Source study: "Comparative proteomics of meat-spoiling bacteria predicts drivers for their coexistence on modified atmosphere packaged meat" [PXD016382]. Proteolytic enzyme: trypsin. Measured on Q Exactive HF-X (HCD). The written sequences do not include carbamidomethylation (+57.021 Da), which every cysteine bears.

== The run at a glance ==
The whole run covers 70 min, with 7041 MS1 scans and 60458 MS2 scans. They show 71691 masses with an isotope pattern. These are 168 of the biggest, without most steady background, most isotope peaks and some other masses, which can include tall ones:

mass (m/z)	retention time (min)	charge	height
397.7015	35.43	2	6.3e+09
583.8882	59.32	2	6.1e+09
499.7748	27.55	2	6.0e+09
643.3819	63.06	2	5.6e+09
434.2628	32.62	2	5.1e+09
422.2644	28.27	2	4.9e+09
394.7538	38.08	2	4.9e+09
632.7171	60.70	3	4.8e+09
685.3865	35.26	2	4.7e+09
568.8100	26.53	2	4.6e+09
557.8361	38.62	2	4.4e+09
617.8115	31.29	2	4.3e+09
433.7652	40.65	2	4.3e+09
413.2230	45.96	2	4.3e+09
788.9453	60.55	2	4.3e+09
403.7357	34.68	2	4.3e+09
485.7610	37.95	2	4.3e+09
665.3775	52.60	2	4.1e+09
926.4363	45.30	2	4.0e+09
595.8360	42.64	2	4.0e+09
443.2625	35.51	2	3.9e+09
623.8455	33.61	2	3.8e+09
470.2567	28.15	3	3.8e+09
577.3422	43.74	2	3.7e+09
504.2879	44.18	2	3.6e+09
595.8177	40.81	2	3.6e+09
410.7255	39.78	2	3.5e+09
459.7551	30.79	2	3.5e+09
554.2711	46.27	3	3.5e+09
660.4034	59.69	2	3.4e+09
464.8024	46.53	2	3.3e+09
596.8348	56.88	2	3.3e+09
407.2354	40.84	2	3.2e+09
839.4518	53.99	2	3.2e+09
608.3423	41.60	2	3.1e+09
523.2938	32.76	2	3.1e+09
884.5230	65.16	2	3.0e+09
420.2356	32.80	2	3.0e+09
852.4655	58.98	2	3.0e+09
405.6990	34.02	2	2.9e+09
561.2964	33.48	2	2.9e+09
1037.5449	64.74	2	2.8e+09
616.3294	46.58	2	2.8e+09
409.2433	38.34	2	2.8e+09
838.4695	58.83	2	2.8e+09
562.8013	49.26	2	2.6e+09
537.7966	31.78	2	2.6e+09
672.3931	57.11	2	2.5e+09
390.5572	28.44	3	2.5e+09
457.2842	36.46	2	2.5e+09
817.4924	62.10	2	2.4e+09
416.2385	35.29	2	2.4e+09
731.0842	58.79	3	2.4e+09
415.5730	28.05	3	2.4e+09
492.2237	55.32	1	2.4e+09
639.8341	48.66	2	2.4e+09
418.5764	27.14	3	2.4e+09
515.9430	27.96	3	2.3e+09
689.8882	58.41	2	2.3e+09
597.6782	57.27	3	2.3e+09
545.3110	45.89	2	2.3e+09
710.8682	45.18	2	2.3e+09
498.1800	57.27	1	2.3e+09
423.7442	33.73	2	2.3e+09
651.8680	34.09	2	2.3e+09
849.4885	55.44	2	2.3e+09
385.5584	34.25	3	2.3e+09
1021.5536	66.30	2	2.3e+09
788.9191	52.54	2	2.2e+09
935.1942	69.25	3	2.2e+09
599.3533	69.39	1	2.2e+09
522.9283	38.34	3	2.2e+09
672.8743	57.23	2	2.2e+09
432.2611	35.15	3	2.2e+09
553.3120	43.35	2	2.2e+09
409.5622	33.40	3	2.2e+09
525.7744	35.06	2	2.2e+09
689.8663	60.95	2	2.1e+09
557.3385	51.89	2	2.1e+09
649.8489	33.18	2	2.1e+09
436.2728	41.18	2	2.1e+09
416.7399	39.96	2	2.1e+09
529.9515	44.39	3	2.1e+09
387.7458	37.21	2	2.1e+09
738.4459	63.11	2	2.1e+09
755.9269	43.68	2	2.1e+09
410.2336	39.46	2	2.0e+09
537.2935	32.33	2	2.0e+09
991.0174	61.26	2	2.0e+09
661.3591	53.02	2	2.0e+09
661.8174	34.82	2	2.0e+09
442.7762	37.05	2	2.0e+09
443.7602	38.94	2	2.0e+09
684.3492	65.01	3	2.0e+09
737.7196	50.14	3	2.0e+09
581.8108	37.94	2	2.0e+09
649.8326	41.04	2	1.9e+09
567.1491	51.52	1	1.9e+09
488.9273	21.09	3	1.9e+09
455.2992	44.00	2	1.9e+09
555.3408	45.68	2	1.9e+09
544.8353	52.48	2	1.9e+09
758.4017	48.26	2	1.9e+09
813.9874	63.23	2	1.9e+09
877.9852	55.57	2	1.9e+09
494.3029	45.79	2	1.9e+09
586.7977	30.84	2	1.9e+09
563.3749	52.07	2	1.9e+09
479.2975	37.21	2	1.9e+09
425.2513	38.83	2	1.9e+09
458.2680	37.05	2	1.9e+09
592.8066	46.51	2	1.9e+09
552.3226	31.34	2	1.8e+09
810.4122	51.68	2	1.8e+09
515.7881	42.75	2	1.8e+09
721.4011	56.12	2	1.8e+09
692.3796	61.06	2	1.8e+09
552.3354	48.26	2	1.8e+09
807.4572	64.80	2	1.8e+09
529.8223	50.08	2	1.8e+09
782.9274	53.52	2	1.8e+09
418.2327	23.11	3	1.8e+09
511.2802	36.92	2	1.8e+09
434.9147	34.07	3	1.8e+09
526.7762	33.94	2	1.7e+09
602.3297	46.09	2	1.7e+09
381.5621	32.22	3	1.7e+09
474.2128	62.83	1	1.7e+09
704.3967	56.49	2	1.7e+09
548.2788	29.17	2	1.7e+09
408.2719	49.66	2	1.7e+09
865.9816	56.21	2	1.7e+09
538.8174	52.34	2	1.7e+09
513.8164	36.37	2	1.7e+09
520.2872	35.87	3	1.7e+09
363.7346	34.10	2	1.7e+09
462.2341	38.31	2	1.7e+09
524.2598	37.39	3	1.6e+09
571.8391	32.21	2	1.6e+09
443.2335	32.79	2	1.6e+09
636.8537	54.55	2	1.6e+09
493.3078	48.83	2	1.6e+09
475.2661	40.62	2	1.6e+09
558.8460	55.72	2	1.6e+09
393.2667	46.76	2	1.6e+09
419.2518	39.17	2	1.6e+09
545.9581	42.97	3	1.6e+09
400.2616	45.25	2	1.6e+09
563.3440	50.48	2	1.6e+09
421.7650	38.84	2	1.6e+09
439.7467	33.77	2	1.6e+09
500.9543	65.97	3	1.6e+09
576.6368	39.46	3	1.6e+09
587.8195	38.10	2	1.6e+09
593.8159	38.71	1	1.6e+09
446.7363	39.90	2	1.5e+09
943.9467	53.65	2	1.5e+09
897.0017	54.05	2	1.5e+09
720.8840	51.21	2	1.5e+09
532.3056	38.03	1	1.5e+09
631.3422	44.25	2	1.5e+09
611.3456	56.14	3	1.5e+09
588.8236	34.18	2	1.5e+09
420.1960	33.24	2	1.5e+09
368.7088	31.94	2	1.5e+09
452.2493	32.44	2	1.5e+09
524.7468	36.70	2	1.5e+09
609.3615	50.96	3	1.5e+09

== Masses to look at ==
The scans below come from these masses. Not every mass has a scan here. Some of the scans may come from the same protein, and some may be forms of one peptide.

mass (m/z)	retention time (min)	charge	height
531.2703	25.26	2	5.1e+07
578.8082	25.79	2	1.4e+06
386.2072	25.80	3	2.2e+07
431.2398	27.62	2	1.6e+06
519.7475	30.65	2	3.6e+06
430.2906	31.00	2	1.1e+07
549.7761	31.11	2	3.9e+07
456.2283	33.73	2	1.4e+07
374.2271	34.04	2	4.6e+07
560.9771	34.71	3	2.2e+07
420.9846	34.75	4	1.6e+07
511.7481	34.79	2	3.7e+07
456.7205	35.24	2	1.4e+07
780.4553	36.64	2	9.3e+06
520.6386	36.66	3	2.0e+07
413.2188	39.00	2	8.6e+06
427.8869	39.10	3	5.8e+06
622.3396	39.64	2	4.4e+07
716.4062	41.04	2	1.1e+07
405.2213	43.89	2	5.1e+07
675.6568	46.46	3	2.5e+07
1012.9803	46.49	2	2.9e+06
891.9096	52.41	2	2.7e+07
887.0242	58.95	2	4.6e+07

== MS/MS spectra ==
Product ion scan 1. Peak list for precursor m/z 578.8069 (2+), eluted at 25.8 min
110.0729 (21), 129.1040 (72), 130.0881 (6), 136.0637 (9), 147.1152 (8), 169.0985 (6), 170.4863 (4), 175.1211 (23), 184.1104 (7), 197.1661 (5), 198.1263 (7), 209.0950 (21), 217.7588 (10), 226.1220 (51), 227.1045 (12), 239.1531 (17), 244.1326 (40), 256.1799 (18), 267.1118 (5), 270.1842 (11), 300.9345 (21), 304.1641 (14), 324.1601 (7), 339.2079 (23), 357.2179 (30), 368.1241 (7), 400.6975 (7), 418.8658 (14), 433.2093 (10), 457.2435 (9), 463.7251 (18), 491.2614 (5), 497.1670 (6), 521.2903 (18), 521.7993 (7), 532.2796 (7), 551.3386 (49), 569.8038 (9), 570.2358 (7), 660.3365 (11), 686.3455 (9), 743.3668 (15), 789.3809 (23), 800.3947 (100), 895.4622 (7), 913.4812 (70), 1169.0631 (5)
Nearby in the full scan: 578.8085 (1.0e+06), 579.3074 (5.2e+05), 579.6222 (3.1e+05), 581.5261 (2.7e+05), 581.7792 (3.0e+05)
Match: DKLGGTCLHR
P(correct): 0.99
Could also be: n/a
Ion assignments:
* 175.1211 = y1
* 686.3455 = y5
* 743.3668 = y6
* 800.3947 = y7
* 400.6975 = y7(2+)
* 913.4812 = y8
* 457.2435 = y8(2+)
* 521.2903 = y9(2+)
* 244.1326 = b2
* 357.2179 = b3
* 895.4622 = y8-H2O
* 226.1220 = b2-H2O
* 227.1045 = b2-NH3
* 339.2079 = b3-H2O
* 569.8038 = precursor-H2O(2+)
* 110.0729 = H immonium

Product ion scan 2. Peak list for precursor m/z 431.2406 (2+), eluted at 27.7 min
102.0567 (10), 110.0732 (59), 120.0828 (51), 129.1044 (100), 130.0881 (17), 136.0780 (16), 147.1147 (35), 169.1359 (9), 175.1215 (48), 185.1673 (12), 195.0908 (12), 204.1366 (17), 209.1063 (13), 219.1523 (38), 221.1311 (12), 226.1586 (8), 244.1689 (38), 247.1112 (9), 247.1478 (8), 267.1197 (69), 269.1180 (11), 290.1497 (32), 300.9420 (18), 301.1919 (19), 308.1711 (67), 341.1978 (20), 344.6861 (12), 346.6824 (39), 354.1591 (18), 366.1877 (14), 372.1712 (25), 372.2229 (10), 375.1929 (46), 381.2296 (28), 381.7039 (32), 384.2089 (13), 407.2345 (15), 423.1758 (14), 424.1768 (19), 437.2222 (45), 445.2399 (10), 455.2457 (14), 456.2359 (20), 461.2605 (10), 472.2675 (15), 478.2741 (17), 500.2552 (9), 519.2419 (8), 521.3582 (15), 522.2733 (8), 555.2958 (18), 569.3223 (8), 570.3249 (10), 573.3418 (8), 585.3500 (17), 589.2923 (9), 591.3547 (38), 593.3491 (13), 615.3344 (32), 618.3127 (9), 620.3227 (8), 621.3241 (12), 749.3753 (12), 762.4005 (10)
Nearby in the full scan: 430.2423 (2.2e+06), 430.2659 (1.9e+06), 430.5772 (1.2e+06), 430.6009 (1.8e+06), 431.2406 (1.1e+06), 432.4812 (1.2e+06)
Match: VFHAYPK
P(correct): 0.99
Could also be: n/a
Ion assignments:
* 147.1147 = y1
* 244.1689 = y2
* 407.2345 = y3
* 478.2741 = y4
* 615.3344 = y5
* 308.1711 = y5(2+)
* 762.4005 = y6
* 381.7039 = y6(2+)
* 247.1478 = b2
* 384.2089 = b3
* 455.2457 = b4
* 618.3127 = b5
* 129.1044 = y1-H2O
* 130.0881 = y1-NH3
* 226.1586 = y2-H2O
* 219.1523 = a2
* 372.1712 = HAY internal
* 519.2419 = FHAY internal
* 110.0732 = H immonium
* 120.0828 = F immonium
* 136.0780 = Y immonium

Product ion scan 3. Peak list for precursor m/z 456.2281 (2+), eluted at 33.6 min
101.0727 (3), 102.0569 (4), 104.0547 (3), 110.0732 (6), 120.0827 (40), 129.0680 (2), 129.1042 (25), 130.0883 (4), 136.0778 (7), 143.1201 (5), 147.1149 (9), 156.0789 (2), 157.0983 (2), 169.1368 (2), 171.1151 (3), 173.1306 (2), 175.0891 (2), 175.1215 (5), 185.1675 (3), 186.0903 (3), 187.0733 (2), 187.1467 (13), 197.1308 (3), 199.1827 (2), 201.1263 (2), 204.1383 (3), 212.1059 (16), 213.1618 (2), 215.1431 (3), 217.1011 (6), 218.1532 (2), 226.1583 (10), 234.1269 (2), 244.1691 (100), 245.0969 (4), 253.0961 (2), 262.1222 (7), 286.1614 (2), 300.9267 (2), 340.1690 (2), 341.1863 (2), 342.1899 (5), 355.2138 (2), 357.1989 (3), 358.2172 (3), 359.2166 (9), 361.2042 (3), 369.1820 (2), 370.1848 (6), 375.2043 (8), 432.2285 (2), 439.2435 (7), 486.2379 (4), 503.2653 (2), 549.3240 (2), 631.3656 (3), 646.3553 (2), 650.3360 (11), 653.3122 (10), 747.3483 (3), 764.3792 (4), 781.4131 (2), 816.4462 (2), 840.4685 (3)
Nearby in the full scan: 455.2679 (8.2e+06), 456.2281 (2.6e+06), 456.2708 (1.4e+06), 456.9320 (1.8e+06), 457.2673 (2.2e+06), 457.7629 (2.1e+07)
Match: FNFQGNGK
P(correct): 0.99
Could also be: n/a
Ion assignments:
* 147.1149 = y1
* 204.1383 = y2
* 375.2043 = y4
* 503.2653 = y5
* 650.3360 = y6
* 764.3792 = y7
* 262.1222 = b2
* 129.1042 = y1-H2O
* 130.0883 = y1-NH3
* 486.2379 = y5-NH3
* 747.3483 = y7-NH3
* 245.0969 = b2-NH3
* 234.1269 = a2
* 101.0727 = Q immonium
* 120.0827 = F immonium

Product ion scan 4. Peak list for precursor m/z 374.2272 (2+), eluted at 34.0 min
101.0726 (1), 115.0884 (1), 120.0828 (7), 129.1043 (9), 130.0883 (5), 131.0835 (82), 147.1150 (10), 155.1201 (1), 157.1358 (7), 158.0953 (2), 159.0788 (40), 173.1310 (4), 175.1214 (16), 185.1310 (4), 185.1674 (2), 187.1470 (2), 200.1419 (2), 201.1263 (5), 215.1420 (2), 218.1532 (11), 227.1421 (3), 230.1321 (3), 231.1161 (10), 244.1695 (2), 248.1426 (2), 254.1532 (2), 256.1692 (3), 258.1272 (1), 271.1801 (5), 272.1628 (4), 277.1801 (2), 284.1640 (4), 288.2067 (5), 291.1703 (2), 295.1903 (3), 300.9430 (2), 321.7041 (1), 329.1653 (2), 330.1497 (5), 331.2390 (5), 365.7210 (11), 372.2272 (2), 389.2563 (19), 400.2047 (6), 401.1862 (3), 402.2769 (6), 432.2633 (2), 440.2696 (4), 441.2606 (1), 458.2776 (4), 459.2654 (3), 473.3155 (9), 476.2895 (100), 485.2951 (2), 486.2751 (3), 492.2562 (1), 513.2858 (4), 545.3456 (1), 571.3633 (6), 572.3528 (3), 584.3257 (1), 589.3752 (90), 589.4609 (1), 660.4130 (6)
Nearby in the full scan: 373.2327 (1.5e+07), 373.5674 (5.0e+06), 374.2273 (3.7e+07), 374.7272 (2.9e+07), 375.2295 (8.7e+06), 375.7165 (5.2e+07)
Match: SALSTLR
P(correct): 0.99
Could also be: n/a
Ion assignments:
* 175.1214 = y1
* 288.2067 = y2
* 389.2563 = y3
* 476.2895 = y4
* 589.3752 = y5
* 295.1903 = y5(2+)
* 660.4130 = y6
* 159.0788 = b2
* 272.1628 = b3
* 158.0953 = y1-NH3
* 271.1801 = y2-NH3
* 372.2272 = y3-NH3
* 458.2776 = y4-H2O
* 459.2654 = y4-NH3
* 230.1321 = y4-NH3(2+)
* 571.3633 = y5-H2O
* 572.3528 = y5-NH3
* 321.7041 = y6-H2O(2+)
* 254.1532 = b3-H2O
* 131.0835 = a2
* 244.1695 = a3
* 157.1358 = AL-CO internal
* 173.1310 = LS-CO internal
* 185.1310 = AL internal
* 187.1470 = TL-CO internal
* 201.1263 = LS internal
* 215.1420 = TL internal

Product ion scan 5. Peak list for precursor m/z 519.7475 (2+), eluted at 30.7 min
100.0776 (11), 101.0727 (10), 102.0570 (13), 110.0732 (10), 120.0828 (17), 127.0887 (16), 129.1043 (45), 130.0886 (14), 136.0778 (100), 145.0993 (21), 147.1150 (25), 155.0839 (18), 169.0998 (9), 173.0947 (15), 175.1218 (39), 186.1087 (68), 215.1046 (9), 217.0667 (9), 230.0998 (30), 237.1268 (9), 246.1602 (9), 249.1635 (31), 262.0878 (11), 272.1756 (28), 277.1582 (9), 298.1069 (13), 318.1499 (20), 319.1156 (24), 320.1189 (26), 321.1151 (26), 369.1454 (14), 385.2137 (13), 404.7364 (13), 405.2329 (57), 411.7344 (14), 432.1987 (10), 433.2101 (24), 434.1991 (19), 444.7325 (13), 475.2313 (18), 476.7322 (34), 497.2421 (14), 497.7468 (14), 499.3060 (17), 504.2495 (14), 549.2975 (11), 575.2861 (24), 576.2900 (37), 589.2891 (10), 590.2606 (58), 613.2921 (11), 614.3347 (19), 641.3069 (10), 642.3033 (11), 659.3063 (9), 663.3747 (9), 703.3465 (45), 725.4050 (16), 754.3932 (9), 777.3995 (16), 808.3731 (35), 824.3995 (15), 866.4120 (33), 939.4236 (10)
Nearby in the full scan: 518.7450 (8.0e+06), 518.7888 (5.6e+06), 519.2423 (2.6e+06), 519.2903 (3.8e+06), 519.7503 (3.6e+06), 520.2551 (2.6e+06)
Match: M(+15.99)NYDQVPR
P(correct): 0.99
Could also be: n/a
Ion assignments:
* 175.1218 = y1
* 272.1756 = y2
* 499.3060 = y4
* 614.3347 = y5
* 777.3995 = y6
* 262.0878 = b2
* 101.0727 = Q immonium
* 136.0778 = Y immonium

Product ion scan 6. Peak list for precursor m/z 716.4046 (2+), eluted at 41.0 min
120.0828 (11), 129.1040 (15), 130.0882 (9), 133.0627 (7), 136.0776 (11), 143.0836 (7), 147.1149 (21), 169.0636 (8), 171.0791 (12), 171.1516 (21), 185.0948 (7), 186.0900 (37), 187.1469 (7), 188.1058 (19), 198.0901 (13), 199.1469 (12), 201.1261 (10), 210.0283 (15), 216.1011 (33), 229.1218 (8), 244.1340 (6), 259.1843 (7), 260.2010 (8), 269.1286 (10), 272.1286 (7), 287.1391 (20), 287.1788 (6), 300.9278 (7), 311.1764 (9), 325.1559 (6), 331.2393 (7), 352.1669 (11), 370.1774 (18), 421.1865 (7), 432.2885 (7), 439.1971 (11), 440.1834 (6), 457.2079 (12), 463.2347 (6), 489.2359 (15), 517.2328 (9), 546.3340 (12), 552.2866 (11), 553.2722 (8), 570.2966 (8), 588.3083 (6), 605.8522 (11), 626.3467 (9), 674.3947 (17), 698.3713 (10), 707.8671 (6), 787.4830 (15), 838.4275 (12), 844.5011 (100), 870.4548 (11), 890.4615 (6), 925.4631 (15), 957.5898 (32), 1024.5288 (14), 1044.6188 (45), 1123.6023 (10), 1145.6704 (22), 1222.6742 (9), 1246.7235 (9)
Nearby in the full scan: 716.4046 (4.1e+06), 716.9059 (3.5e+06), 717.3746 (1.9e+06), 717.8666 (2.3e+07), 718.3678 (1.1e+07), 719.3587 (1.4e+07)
Match: ANTTSIGLQNTAIK
P(correct): 0.99
Could also be: n/a
Ion assignments:
* 147.1149 = y1
* 260.2010 = y2
* 331.2393 = y3
* 432.2885 = y4
* 546.3340 = y5
* 674.3947 = y6
* 787.4830 = y7
* 844.5011 = y8
* 957.5898 = y9
* 1044.6188 = y10
* 1145.6704 = y11
* 1246.7235 = y12
* 186.0900 = b2
* 287.1391 = b3
* 588.3083 = b6
* 129.1040 = y1-H2O
* 130.0882 = y1-NH3
* 169.0636 = b2-NH3
* 269.1286 = b3-H2O
* 370.1774 = b4-H2O
* 457.2079 = b5-H2O
* 570.2966 = b6-H2O
* 188.1058 = NT-CO internal
* 198.0901 = NT-H2O internal
* 201.1261 = SI internal
* 216.1011 = NT internal

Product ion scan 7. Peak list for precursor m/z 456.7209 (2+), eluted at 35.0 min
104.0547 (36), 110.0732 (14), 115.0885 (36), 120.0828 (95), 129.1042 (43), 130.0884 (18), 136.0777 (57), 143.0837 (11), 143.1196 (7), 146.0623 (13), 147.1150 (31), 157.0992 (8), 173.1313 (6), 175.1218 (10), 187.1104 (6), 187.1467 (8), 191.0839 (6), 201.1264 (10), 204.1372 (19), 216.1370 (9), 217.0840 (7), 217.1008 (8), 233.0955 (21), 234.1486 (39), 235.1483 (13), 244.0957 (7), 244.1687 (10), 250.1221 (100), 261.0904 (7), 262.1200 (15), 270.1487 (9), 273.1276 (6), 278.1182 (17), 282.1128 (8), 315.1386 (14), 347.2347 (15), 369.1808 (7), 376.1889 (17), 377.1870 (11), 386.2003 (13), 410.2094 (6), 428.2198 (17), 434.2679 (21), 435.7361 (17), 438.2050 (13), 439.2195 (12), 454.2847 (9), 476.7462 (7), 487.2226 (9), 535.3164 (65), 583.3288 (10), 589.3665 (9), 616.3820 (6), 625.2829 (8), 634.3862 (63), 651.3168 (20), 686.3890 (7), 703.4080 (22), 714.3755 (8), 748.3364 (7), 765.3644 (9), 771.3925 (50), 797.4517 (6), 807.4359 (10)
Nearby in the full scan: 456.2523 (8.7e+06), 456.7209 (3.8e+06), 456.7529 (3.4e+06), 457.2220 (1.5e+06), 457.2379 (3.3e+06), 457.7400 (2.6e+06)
Compared with scan 3, the neutral mass is about 0.99 Da heavier. The peaks in common include that scan's b2, y1 and y2. Moved by the same mass: scan 3's y4 to 376.1889, y6 to 651.3168, y7 to 765.3644.
Match: FNFQGN(+0.98)GK
P(correct): 0.98
Could also be: n/a
Ion assignments:
* 147.1150 = y1
* 204.1372 = y2
* 376.1889 = y4
* 651.3168 = y6
* 765.3644 = y7
* 262.1200 = b2
* 129.1042 = y1-H2O
* 130.0884 = y1-NH3
* 187.1104 = y2-NH3
* 487.2226 = y5-NH3
* 748.3364 = y7-NH3
* 120.0828 = F immonium

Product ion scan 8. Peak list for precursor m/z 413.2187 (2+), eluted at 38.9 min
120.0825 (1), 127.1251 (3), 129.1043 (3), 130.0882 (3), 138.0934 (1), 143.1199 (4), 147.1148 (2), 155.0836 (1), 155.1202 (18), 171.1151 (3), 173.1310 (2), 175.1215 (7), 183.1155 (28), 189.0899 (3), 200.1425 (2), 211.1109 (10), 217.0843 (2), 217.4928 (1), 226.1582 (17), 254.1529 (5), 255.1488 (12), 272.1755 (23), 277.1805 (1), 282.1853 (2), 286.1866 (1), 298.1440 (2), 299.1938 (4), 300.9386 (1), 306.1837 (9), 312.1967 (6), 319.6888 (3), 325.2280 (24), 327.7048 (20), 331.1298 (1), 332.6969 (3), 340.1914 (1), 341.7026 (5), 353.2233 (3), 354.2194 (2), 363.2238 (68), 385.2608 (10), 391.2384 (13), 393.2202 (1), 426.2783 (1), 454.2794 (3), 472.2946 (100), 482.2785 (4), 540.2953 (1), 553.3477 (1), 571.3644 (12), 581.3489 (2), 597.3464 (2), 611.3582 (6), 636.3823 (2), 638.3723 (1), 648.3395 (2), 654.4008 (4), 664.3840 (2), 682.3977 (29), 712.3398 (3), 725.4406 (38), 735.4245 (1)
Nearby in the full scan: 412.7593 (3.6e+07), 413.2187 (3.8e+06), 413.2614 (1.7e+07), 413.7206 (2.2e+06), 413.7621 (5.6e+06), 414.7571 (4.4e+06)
Match: LGDFM(+15.99)VK
P(correct): 0.90
Could also be: n/a
Ion assignments:
* 147.1148 = y1
* 393.2202 = y3
* 540.2953 = y4
* 712.3398 = y6
* 171.1151 = b2
* 129.1043 = y1-H2O
* 130.0882 = y1-NH3
* 648.3395 = y6-CH4SO
* 143.1199 = a2
* 120.0825 = F immonium

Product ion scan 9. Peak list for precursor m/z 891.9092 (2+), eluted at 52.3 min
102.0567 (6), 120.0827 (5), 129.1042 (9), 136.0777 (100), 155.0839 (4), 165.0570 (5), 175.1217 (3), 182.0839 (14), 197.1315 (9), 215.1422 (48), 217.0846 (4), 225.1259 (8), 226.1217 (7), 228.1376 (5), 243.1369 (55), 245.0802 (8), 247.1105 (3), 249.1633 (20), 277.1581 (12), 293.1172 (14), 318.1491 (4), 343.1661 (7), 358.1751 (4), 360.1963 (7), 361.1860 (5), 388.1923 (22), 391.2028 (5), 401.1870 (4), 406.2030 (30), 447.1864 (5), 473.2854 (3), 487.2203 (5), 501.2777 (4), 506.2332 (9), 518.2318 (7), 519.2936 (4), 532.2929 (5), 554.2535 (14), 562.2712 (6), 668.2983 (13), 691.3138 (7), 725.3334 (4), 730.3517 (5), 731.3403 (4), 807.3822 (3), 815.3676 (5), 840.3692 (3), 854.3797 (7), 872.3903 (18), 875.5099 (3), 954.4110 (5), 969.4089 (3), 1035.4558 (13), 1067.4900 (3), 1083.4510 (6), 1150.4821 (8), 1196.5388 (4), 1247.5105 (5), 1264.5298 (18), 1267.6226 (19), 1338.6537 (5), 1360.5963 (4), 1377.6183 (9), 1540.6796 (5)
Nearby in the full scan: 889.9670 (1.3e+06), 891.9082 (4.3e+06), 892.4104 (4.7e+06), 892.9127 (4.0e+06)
Match: ELYLNDYGFNKDEY
P(correct): 0.99
Could also be: n/a
Ion assignments:
* 182.0839 = y1
* 554.2535 = y4
* 668.2983 = y5
* 815.3676 = y6
* 872.3903 = y7
* 1035.4558 = y8
* 518.2318 = y8(2+)
* 1150.4821 = y9
* 1264.5298 = y10
* 1377.6183 = y11
* 1540.6796 = y12
* 243.1369 = b2
* 406.2030 = b3
* 519.2936 = b4
* 293.1172 = y2-H2O
* 854.3797 = y7-H2O
* 1247.5105 = y10-NH3
* 1360.5963 = y11-NH3
* 225.1259 = b2-H2O
* 388.1923 = b3-H2O
* 501.2777 = b4-H2O
* 730.3517 = b6-H2O
* 731.3403 = b6-NH3
* 102.0567 = a1
* 215.1422 = a2
* 217.0846 = DE-CO internal
* 228.1376 = LN internal
* 245.0802 = DE internal
* 249.1633 = LY-CO internal
* 277.1581 = LY internal
* 343.1661 = LND internal
* 358.1751 = NKD internal
* 391.2028 = YLN internal
* 487.2203 = NKDE internal
* 506.2332 = YLND internal
* 120.0827 = F immonium
* 136.0777 = Y immonium

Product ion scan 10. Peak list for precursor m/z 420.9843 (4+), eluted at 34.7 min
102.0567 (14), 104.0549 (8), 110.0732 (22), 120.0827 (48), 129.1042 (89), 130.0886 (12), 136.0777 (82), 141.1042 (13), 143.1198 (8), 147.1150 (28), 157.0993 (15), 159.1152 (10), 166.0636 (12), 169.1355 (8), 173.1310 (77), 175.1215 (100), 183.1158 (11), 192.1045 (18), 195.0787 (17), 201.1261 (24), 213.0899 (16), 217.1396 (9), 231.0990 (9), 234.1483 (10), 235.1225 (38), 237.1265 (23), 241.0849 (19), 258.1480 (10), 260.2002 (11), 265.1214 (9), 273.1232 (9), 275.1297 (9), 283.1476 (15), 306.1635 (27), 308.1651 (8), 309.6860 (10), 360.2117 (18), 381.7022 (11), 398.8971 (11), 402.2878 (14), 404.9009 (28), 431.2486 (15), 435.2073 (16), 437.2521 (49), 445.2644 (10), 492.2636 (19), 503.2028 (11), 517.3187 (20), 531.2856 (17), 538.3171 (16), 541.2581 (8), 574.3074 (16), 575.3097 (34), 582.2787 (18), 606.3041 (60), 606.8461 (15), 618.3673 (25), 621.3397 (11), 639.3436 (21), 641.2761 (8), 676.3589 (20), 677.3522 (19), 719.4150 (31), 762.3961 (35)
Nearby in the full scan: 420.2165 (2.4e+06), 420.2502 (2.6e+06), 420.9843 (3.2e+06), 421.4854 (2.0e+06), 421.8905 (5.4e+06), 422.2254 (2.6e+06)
Match: EEIPHSVAVTTDKVR
P(correct): 0.99
Could also be: n/a
Ion assignments:
* 175.1215 = y1
* 402.2878 = y3
* 517.3187 = y4
* 618.3673 = y5
* 309.6860 = y5(2+)
* 719.4150 = y6
* 360.2117 = y6(2+)
* 445.2644 = y8(2+)
* 538.3171 = y10(2+)
* 606.8461 = y11(2+)
* 404.9009 = y11(3+)
* 437.2521 = y12(3+)
* 241.0849 = b2-H2O
* 102.0567 = a1
* 231.0990 = a2
* 258.1480 = SVA internal
* 492.2636 = PHSVA internal
* 110.0732 = H immonium

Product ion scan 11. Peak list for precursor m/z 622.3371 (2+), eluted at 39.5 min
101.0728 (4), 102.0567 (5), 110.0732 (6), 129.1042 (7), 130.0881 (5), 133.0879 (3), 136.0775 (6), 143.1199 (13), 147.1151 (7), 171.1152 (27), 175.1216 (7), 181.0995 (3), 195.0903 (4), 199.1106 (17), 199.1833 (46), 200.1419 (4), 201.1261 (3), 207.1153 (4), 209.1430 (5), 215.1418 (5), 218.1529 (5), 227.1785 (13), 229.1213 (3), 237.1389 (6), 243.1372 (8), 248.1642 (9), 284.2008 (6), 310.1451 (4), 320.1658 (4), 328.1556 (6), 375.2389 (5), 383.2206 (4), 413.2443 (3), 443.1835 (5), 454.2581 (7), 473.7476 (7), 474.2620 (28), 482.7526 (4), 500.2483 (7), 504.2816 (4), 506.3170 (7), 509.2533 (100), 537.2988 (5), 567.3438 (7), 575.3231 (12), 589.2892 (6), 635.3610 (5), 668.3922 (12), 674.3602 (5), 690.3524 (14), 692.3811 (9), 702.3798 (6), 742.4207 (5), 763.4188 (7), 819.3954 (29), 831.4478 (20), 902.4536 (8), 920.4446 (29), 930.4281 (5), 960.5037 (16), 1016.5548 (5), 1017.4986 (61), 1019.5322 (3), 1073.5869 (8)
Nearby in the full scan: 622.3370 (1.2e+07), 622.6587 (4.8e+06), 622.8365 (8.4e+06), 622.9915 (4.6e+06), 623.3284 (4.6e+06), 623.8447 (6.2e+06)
Match: IIPTEDAELSR
P(correct): 0.99
Could also be: n/a
Ion assignments:
* 175.1216 = y1
* 375.2389 = y3
* 504.2816 = y4
* 575.3231 = y5
* 690.3524 = y6
* 819.3954 = y7
* 920.4446 = y8
* 1017.4986 = y9
* 509.2533 = y9(2+)
* 227.1785 = b2
* 500.2483 = y9-H2O(2+)
* 199.1833 = a2
* 171.1152 = PT-CO internal
* 181.0995 = PT-H2O internal
* 199.1106 = PT internal
* 201.1261 = LS internal
* 215.1418 = EL-CO internal
* 243.1372 = EL internal
* 310.1451 = PTE-H2O internal
* 328.1556 = PTE internal
* 443.1835 = PTED internal
* 102.0567 = E immonium
Probably mixed in: HVVGLEGANSAEIDPETK (3+, m/z 622.65): y1 147.1151, b2 237.1389, y2 248.1642, y4 474.2620, b5 506.3170, y5 589.2892, b6 635.3610, b7 692.3811, y6 702.3798, b8 763.4188, y8 902.4536

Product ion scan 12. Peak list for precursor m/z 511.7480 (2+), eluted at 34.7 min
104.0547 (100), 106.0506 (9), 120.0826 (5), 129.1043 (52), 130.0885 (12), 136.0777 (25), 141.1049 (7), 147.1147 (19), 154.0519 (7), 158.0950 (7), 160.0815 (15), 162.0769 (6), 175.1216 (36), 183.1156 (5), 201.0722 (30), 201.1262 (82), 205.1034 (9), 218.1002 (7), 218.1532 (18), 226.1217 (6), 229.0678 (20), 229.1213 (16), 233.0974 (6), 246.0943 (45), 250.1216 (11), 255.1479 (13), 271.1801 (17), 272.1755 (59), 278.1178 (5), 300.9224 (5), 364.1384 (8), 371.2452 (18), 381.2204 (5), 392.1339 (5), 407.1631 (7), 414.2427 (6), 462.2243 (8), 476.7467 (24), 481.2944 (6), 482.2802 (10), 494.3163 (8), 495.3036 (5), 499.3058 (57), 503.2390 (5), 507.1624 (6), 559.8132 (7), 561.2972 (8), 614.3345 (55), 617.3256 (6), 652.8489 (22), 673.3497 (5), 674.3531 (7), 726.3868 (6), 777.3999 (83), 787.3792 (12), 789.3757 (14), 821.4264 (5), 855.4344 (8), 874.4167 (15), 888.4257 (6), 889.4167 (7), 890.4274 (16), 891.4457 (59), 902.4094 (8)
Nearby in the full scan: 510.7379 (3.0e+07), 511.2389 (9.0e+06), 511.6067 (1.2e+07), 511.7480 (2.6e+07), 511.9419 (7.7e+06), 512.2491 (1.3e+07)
Relative to scan 5, the neutral mass is about 16.00 Da lighter. The peaks in common include scan 5's y1, y2, y4, y5 and y6. Shifted by that mass: that scan's b2 to 246.0943.
Match: MNYDQVPR
P(correct): 0.99
Could also be: n/a
Ion assignments:
* 175.1216 = y1
* 272.1755 = y2
* 371.2452 = y3
* 499.3058 = y4
* 614.3345 = y5
* 777.3999 = y6
* 891.4457 = y7
* 246.0943 = b2
* 158.0950 = y1-NH3
* 255.1479 = y2-NH3
* 481.2944 = y4-H2O
* 482.2802 = y4-NH3
* 874.4167 = y7-NH3
* 229.0678 = b2-NH3
* 392.1339 = b3-NH3
* 507.1624 = b4-NH3
* 218.1002 = a2
* 503.2390 = precursor-NH3(2+)
* 250.1216 = NY-CO internal
* 278.1178 = NY internal
* 407.1631 = YDQ internal
* 104.0547 = M immonium
* 136.0777 = Y immonium

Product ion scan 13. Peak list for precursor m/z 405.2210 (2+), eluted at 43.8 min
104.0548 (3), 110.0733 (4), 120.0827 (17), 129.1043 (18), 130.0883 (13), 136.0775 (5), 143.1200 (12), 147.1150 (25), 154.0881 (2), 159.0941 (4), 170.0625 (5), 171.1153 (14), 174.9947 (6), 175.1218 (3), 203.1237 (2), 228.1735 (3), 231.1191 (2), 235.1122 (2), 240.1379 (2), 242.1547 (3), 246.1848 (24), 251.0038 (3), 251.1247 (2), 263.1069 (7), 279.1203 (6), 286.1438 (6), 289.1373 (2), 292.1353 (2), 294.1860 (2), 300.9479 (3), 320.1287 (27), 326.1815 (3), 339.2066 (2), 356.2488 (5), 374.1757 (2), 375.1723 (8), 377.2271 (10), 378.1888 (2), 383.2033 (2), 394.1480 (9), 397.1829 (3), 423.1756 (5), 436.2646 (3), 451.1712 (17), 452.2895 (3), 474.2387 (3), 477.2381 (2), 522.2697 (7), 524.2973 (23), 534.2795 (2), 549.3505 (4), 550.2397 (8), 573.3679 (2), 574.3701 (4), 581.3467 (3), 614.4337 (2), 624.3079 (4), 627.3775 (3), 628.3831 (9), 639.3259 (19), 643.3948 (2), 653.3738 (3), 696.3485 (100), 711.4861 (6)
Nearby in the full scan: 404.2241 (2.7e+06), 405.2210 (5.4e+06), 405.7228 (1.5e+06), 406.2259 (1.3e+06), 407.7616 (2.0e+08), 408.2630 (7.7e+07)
Relative to scan 8, the neutral mass is about 16.00 Da lighter. Shared peaks include that scan's b2 and y1. Shifted by that mass: that scan's y3 to 377.2271, y4 to 524.2973, y6 to 696.3485.
Match: LGDFMVK
P(correct): 0.99
Could also be: n/a
Ion assignments:
* 147.1150 = y1
* 246.1848 = y2
* 377.2271 = y3
* 524.2973 = y4
* 639.3259 = y5
* 696.3485 = y6
* 171.1153 = b2
* 286.1438 = b3
* 129.1043 = y1-H2O
* 130.0883 = y1-NH3
* 228.1735 = y2-H2O
* 143.1200 = a2
* 203.1237 = MV-CO internal
* 231.1191 = MV internal
* 235.1122 = DF-CO internal
* 251.1247 = FM-CO internal
* 263.1069 = DF internal
* 279.1203 = FM internal
* 320.1287 = GDF internal
* 378.1888 = FMV internal
* 394.1480 = DFM internal
* 451.1712 = GDFM internal
* 104.0548 = M immonium
* 120.0827 = F immonium

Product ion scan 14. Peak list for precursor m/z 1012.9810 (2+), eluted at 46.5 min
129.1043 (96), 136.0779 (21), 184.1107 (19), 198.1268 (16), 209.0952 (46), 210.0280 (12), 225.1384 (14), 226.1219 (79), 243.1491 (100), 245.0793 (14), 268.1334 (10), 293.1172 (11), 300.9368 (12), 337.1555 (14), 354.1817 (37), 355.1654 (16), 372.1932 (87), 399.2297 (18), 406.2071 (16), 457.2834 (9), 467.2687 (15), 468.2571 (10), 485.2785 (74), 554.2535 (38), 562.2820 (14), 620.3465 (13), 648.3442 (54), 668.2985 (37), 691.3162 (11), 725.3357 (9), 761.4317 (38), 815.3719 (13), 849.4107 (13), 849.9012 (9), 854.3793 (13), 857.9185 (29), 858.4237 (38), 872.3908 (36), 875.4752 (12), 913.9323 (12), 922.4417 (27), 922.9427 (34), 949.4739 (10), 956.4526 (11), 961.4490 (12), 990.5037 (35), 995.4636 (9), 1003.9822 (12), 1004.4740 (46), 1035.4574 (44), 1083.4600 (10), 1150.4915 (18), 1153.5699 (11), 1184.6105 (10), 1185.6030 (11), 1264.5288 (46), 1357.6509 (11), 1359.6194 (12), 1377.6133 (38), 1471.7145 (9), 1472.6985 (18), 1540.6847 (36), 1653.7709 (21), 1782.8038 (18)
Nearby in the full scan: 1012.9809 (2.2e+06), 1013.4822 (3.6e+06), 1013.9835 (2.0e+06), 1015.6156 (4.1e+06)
Against scan 9, the neutral mass is about 242.14 Da heavier. Shared peaks include that scan's y5, y6, y7, y8, y9, y10, y11 and y12. Moved by the same mass: scan 9's b2 to 485.2785 (b4 here), b3 to 648.3442 (b5 here), b4 to 761.4317 (b6 here).
Match: NKELYLNDYGFNKDEY
P(correct): 0.99
Could also be: n/a
Ion assignments:
* 554.2535 = y4
* 668.2985 = y5
* 815.3719 = y6
* 872.3908 = y7
* 1035.4574 = y8
* 1150.4915 = y9
* 1264.5288 = y10
* 1377.6133 = y11
* 1540.6847 = y12
* 1653.7709 = y13
* 1782.8038 = y14
* 243.1491 = b2
* 372.1932 = b3
* 485.2785 = b4
* 648.3442 = b5
* 761.4317 = b6
* 875.4752 = b7
* 990.5037 = b8
* 1153.5699 = b9
* 1357.6509 = b11
* 1471.7145 = b12
* 857.9185 = b14(2+)
* 922.4417 = b15(2+)
* 293.1172 = y2-H2O
* 854.3793 = y7-H2O
* 225.1384 = b2-H2O
* 226.1219 = b2-NH3
* 354.1817 = b3-H2O
* 355.1654 = b3-NH3
* 467.2687 = b4-H2O
* 468.2571 = b4-NH3
* 849.4107 = b14-NH3(2+)
* 913.9323 = b15-NH3(2+)
* 457.2834 = a4
* 620.3465 = a5
* 1003.9822 = precursor-H2O(2+)
* 1004.4740 = precursor-NH3(2+)
* 245.0793 = DE internal
* 136.0779 = Y immonium
* 858.4237 = b14(2+) 13C
* 922.9427 = b15(2+) 13C

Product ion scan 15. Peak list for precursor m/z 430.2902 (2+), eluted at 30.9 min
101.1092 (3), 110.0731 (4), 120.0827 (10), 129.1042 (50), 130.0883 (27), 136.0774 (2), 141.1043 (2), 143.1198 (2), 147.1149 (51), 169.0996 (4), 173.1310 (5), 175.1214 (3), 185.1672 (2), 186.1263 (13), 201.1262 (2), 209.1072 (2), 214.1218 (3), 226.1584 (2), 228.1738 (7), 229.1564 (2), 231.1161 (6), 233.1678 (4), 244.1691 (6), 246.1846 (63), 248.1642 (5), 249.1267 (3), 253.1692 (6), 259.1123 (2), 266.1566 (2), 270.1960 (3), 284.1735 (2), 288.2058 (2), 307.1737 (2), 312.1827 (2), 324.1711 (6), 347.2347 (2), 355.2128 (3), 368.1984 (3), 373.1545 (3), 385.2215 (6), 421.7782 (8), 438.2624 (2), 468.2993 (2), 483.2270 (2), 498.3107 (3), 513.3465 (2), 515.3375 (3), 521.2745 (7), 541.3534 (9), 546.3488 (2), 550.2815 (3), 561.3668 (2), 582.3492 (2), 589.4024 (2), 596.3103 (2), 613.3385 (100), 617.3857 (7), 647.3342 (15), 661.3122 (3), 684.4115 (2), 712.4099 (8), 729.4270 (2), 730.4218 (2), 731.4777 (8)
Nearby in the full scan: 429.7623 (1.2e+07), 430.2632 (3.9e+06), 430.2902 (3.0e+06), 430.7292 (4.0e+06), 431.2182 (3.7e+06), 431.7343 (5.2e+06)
Match: KGITIVTK
P(correct): 0.99
Could also be: n/a
Ion assignments:
* 147.1149 = y1
* 248.1642 = y2
* 347.2347 = y3
* 561.3668 = y5
* 731.4777 = y7
* 186.1263 = b2
* 513.3465 = b5
* 129.1042 = y1-H2O
* 130.0883 = y1-NH3
* 169.0996 = b2-NH3
* 101.1092 = a1
* 421.7782 = precursor-NH3(2+)

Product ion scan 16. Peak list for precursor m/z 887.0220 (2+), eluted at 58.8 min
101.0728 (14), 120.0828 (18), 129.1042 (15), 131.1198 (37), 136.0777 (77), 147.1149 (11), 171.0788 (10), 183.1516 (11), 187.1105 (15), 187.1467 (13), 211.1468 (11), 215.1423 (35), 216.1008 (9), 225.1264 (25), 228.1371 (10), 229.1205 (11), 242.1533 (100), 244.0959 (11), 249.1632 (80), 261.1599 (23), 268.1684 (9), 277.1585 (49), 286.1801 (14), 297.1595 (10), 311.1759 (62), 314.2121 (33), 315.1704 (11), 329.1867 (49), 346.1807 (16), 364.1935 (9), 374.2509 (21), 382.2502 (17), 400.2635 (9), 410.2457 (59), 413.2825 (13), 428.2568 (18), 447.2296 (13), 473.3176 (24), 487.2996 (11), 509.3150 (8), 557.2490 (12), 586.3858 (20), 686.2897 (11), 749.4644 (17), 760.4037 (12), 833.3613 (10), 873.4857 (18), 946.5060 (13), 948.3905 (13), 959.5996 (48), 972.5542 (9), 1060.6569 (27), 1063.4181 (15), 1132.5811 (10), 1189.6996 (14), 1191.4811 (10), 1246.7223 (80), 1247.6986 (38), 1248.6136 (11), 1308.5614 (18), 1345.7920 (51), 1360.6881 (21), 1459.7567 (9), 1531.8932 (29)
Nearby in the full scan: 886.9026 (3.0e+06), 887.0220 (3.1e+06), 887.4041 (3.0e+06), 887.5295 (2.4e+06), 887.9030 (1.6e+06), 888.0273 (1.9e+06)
Match: LQSVVGETPIYLVINK
P(correct): 0.99
Could also be: n/a
Ion assignments:
* 147.1149 = y1
* 261.1599 = y2
* 473.3176 = y4
* 749.4644 = y6
* 959.5996 = y8
* 1060.6569 = y9
* 1189.6996 = y10
* 1246.7223 = y11
* 1345.7920 = y12
* 1531.8932 = y14
* 242.1533 = b2
* 329.1867 = b3
* 428.2568 = b4
* 129.1042 = y1-H2O
* 225.1264 = b2-NH3
* 311.1759 = b3-H2O
* 410.2457 = b4-H2O
* 509.3150 = b5-H2O
* 400.2635 = a4
* 183.1516 = PI-CO internal
* 187.1105 = SV internal
* 211.1468 = PI internal
* 216.1008 = QS internal
* 228.1371 = IN internal
* 249.1632 = IY-CO internal
* 268.1684 = SVV-H2O internal
* 277.1585 = IY internal
* 286.1801 = SVV internal
* 297.1595 = QSV-H2O internal
* 315.1704 = QSV internal
* 487.2996 = PIYL internal
* 101.0728 = Q immonium
* 136.0777 = Y immonium

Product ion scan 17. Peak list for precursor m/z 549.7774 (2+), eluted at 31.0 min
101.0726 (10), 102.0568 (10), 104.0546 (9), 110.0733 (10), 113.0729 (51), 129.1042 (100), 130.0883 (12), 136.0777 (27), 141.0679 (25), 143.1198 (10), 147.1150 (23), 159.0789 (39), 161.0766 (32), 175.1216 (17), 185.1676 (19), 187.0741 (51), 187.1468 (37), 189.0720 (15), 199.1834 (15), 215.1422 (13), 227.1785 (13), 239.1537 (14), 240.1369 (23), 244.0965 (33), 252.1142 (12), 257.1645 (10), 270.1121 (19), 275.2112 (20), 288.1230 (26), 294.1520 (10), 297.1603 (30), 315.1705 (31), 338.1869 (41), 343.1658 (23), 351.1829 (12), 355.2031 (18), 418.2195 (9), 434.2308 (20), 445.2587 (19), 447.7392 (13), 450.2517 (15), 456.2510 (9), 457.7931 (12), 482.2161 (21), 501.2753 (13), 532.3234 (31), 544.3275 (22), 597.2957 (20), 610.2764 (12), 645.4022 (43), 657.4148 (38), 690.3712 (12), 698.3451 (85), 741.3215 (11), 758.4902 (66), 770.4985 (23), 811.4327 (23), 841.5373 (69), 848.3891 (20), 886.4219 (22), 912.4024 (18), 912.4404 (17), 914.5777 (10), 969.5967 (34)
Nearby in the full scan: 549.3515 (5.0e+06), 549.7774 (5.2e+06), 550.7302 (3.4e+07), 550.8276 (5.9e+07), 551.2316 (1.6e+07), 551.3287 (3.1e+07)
Match: GETITYSAEK
P(correct): 0.99
Could also be: n/a
Ion assignments:
* 147.1150 = y1
* 434.2308 = y4
* 597.2957 = y5
* 698.3451 = y6
* 811.4327 = y7
* 187.0741 = b2
* 288.1230 = b3
* 129.1042 = y1-H2O
* 130.0883 = y1-NH3
* 447.7392 = y8-H2O(2+)
* 270.1121 = b3-H2O
* 159.0789 = a2
* 102.0568 = E immonium
* 136.0777 = Y immonium
Probably mixed in: KQAILVAAQR (2+, m/z 549.35): y1 175.1216, b2 257.1645, y4 445.2587, y5 544.3275, y6 657.4148, y7 770.4985, y8 841.5373, y9 969.5967

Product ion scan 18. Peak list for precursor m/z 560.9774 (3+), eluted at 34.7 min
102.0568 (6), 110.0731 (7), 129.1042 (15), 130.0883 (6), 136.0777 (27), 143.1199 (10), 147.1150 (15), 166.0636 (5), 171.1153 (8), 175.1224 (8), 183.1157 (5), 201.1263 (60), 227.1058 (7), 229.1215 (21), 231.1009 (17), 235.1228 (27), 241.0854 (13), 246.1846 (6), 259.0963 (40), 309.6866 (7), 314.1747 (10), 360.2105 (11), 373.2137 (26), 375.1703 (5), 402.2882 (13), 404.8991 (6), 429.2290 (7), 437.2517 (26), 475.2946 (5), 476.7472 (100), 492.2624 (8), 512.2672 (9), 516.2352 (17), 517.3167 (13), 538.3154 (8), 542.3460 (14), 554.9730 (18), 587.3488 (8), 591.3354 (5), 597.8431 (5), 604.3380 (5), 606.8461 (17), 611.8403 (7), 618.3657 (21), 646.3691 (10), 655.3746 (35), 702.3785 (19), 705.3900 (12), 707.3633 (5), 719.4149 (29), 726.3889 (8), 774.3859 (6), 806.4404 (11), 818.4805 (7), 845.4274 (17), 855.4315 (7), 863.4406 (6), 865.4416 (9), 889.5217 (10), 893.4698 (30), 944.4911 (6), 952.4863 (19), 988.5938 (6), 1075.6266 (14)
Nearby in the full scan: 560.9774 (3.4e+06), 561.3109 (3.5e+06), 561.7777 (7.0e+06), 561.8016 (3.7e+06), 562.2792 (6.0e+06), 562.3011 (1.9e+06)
The same neutral mass as scan 10, in a different charge state and at about the same time. Shared peaks include that scan's y4, y5, y5(2+), y6, y6(2+), y10(2+), y11(2+) and y12(3+).
Match: EEIPHSVAVTTDKVR
P(correct): 0.99
Could also be: n/a
Ion assignments:
* 175.1224 = y1
* 402.2882 = y3
* 517.3167 = y4
* 618.3657 = y5
* 309.6866 = y5(2+)
* 719.4149 = y6
* 360.2105 = y6(2+)
* 818.4805 = y7
* 889.5217 = y8
* 988.5938 = y9
* 1075.6266 = y10
* 538.3154 = y10(2+)
* 606.8461 = y11(2+)
* 655.3746 = y12(2+)
* 437.2517 = y12(3+)
* 259.0963 = b2
* 863.4406 = b8
* 597.8431 = y11-H2O(2+)
* 646.3691 = y12-H2O(2+)
* 241.0854 = b2-H2O
* 774.3859 = b7-H2O
* 845.4274 = b8-H2O
* 944.4911 = b9-H2O
* 102.0568 = a1
* 231.1009 = a2
* 554.9730 = precursor-H2O(3+)
* 373.2137 = AVTT internal
* 492.2624 = PHSVA internal
* 591.3354 = PHSVAV internal
* 110.0731 = H immonium
Probably mixed in: DLSTTEIQSK (2+, m/z 561.30): y1 147.1150, b2 229.1215, y4 475.2946, y5 604.3380, y6 705.3900, y7 806.4404, y8 893.4698

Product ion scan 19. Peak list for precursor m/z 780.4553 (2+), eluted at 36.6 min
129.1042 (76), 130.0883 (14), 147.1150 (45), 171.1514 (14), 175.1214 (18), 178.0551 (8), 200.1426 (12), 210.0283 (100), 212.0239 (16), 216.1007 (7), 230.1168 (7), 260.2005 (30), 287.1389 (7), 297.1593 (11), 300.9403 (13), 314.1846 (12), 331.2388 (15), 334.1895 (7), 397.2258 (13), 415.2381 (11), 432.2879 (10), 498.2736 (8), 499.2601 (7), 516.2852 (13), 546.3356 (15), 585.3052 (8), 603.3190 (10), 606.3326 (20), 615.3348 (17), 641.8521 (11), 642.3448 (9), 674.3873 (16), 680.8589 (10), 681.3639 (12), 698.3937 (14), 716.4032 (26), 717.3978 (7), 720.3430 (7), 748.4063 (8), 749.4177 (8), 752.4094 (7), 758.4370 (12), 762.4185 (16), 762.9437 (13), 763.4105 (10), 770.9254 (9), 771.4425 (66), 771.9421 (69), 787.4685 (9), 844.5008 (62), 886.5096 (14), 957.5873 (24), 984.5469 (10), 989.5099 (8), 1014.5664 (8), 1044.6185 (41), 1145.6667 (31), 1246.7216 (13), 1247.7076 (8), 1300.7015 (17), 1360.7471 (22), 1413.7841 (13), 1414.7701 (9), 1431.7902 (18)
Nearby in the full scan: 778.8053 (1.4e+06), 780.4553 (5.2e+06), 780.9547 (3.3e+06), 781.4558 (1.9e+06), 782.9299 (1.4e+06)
Compared with scan 6, this peptide measures about 128.10 Da heavier. The peaks in common include that scan's y5, y6, y7, y8, y9, y10, y11 and y12. Moved by the same mass: that scan's b2 to 314.1846 (b3 here), b3 to 415.2381 (b4 here), b6 to 716.4032 (b7 here).
Match: KANTTSIGLQNTAIK
P(correct): 0.99
Could also be: n/a
Ion assignments:
* 147.1150 = y1
* 260.2005 = y2
* 331.2388 = y3
* 432.2879 = y4
* 546.3356 = y5
* 674.3873 = y6
* 787.4685 = y7
* 844.5008 = y8
* 957.5873 = y9
* 1044.6185 = y10
* 1145.6667 = y11
* 1246.7216 = y12
* 1360.7471 = y13
* 1431.7902 = y14
* 200.1426 = b2
* 314.1846 = b3
* 415.2381 = b4
* 516.2852 = b5
* 603.3190 = b6
* 716.4032 = b7
* 886.5096 = b9
* 1014.5664 = b10
* 615.3348 = b12(2+)
* 1300.7015 = b13
* 1413.7841 = b14
* 129.1042 = y1-H2O
* 130.0883 = y1-NH3
* 1414.7701 = y14-NH3
* 297.1593 = b3-NH3
* 397.2258 = b4-H2O
* 498.2736 = b5-H2O
* 499.2601 = b5-NH3
* 585.3052 = b6-H2O
* 698.3937 = b7-H2O
* 606.3326 = b12-H2O(2+)
* 641.8521 = b13-H2O(2+)
* 642.3448 = b13-NH3(2+)
* 771.4425 = precursor-H2O(2+)
* 771.9421 = precursor-NH3(2+)
* 216.1007 = NT internal
* 287.1389 = ANT internal

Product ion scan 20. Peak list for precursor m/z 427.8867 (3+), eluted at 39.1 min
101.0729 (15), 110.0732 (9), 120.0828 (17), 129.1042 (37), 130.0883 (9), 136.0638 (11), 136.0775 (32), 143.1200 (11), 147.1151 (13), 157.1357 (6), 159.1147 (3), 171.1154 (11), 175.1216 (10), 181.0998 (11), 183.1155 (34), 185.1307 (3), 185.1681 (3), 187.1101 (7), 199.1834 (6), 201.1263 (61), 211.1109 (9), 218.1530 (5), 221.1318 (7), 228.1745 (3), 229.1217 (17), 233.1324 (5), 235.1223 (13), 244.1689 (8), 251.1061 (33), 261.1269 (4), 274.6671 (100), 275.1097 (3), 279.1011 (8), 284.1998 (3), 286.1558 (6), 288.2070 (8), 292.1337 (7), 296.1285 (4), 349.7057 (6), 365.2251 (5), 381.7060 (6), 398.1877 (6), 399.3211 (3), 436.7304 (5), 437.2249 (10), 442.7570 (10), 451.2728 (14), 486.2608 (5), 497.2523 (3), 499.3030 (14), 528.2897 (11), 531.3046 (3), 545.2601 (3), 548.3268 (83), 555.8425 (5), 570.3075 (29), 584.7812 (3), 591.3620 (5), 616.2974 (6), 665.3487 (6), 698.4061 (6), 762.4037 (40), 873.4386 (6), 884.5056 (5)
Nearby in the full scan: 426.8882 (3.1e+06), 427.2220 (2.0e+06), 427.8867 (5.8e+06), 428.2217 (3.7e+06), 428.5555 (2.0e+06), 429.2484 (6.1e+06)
Match: LDYQPHYFAK
P(correct): 0.99
Could also be: n/a
Ion assignments:
* 147.1151 = y1
* 218.1530 = y2
* 365.2251 = y3
* 183.1155 = y3(2+)
* 528.2897 = y4
* 665.3487 = y5
* 762.4037 = y6
* 381.7060 = y6(2+)
* 584.7812 = y9(2+)
* 229.1217 = b2
* 129.1042 = y1-H2O
* 130.0883 = y1-NH3
* 873.4386 = y7-NH3
* 437.2249 = y7-NH3(2+)
* 211.1109 = b2-H2O
* 201.1263 = a2
* 398.1877 = PHY internal
* 545.2601 = PHYF internal
* 616.2974 = PHYFA internal
* 101.0729 = Q immonium
* 110.0732 = H immonium
* 120.0828 = F immonium
* 136.0775 = Y immonium
Probably mixed in: VAILSVKPGSGPR (3+, m/z 427.60): b2 171.1154, y1 175.1216, b3 284.1998, y6 570.3075, y7 698.4061, y9 884.5056

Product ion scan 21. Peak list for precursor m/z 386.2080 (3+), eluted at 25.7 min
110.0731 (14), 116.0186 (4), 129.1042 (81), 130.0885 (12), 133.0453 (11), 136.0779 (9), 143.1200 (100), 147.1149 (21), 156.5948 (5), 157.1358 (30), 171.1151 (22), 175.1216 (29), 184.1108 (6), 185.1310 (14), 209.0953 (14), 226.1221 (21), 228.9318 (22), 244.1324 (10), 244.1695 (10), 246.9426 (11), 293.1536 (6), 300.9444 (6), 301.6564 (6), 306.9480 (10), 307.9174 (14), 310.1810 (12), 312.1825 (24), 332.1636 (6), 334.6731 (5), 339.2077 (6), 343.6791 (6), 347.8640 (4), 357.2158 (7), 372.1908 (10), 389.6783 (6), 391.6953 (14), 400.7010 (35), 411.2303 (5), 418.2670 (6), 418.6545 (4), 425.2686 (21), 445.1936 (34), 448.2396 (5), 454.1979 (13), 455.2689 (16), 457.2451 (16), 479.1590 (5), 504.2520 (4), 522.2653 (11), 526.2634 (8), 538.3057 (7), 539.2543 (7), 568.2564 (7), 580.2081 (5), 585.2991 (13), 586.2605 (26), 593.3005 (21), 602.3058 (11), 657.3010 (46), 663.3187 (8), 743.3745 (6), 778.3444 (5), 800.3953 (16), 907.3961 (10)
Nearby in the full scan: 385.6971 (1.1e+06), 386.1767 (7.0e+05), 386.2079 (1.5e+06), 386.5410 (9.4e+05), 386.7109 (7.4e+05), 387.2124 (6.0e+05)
Same neutral mass as scan 1, at another charge and at about the same time. Recurring here: scan 1's b2, b3, y1, y6, y7, y7(2+) and y8(2+).
Match: DKLGGTCLHR
P(correct): 0.99
Could also be: n/a
Ion assignments:
* 175.1216 = y1
* 312.1825 = y2
* 156.5948 = y2(2+)
* 425.2686 = y3
* 585.2991 = y4
* 293.1536 = y4(2+)
* 343.6791 = y5(2+)
* 743.3745 = y6
* 372.1908 = y6(2+)
* 800.3953 = y7
* 400.7010 = y7(2+)
* 457.2451 = y8(2+)
* 347.8640 = y9(3+)
* 244.1324 = b2
* 357.2158 = b3
* 334.6731 = y5-H2O(2+)
* 391.6953 = y7-H2O(2+)
* 448.2396 = y8-H2O(2+)
* 226.1221 = b2-H2O
* 339.2077 = b3-H2O
* 110.0731 = H immonium
* 133.0453 = C(cam) immonium

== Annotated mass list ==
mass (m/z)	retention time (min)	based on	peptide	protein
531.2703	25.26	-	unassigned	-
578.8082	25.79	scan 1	DKLGGTCLHR	lpdA
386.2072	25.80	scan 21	DKLGGTCLHR	lpdA
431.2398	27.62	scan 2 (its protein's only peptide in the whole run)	VFHAYPK	Carbonic anhydrase (A0A1D2KNE6) (rests on one peptide)
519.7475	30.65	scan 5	M(+15.99)NYDQVPR	lpdA
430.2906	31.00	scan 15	KGITIVTK	lpdA
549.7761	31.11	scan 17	GETITYSAEK	lpdA
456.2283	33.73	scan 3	FNFQGNGK	lpdA
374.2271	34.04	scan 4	SALSTLR	era
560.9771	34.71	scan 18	EEIPHSVAVTTDKVR	era
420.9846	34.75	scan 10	EEIPHSVAVTTDKVR	era
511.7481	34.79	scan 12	MNYDQVPR	lpdA
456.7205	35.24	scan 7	FNFQGN(+0.98)GK	lpdA
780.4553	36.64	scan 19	KANTTSIGLQNTAIK	lpdA
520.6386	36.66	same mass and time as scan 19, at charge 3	KANTTSIGLQNTAIK	lpdA
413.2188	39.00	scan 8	LGDFM(+15.99)VK	era
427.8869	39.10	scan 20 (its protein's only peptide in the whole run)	LDYQPHYFAK	Putative ribose operon repressor (A0A2X0QCY1) (rests on one peptide)
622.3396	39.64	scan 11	IIPTEDAELSR	lpdA
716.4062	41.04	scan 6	ANTTSIGLQNTAIK	lpdA
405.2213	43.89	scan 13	LGDFMVK	era
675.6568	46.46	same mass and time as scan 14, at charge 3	NKELYLNDYGFNKDEY	era
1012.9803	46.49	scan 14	NKELYLNDYGFNKDEY	era
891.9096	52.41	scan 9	ELYLNDYGFNKDEY	era
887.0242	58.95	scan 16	LQSVVGETPIYLVINK	era

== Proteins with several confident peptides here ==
- Scans 1, 3, 5, 6, 7, 11, 12, 15, 17, 19 and 21: 8 peptides of Dihydrolipoyl dehydrogenase (lpdA, A0A1D2L484). These scans cover residues 36-45, 222-232, 241-248, 271-280, 288-302, 356-363 and 393-400 of its 480 residues.
- Scans 4, 8, 9, 10, 13, 14, 16 and 18: 6 peptides of GTPase Era (era, A0A2X0PX26). These scans cover residues 73-86, 112-127, 209-223 and 289-304 of its 304 residues.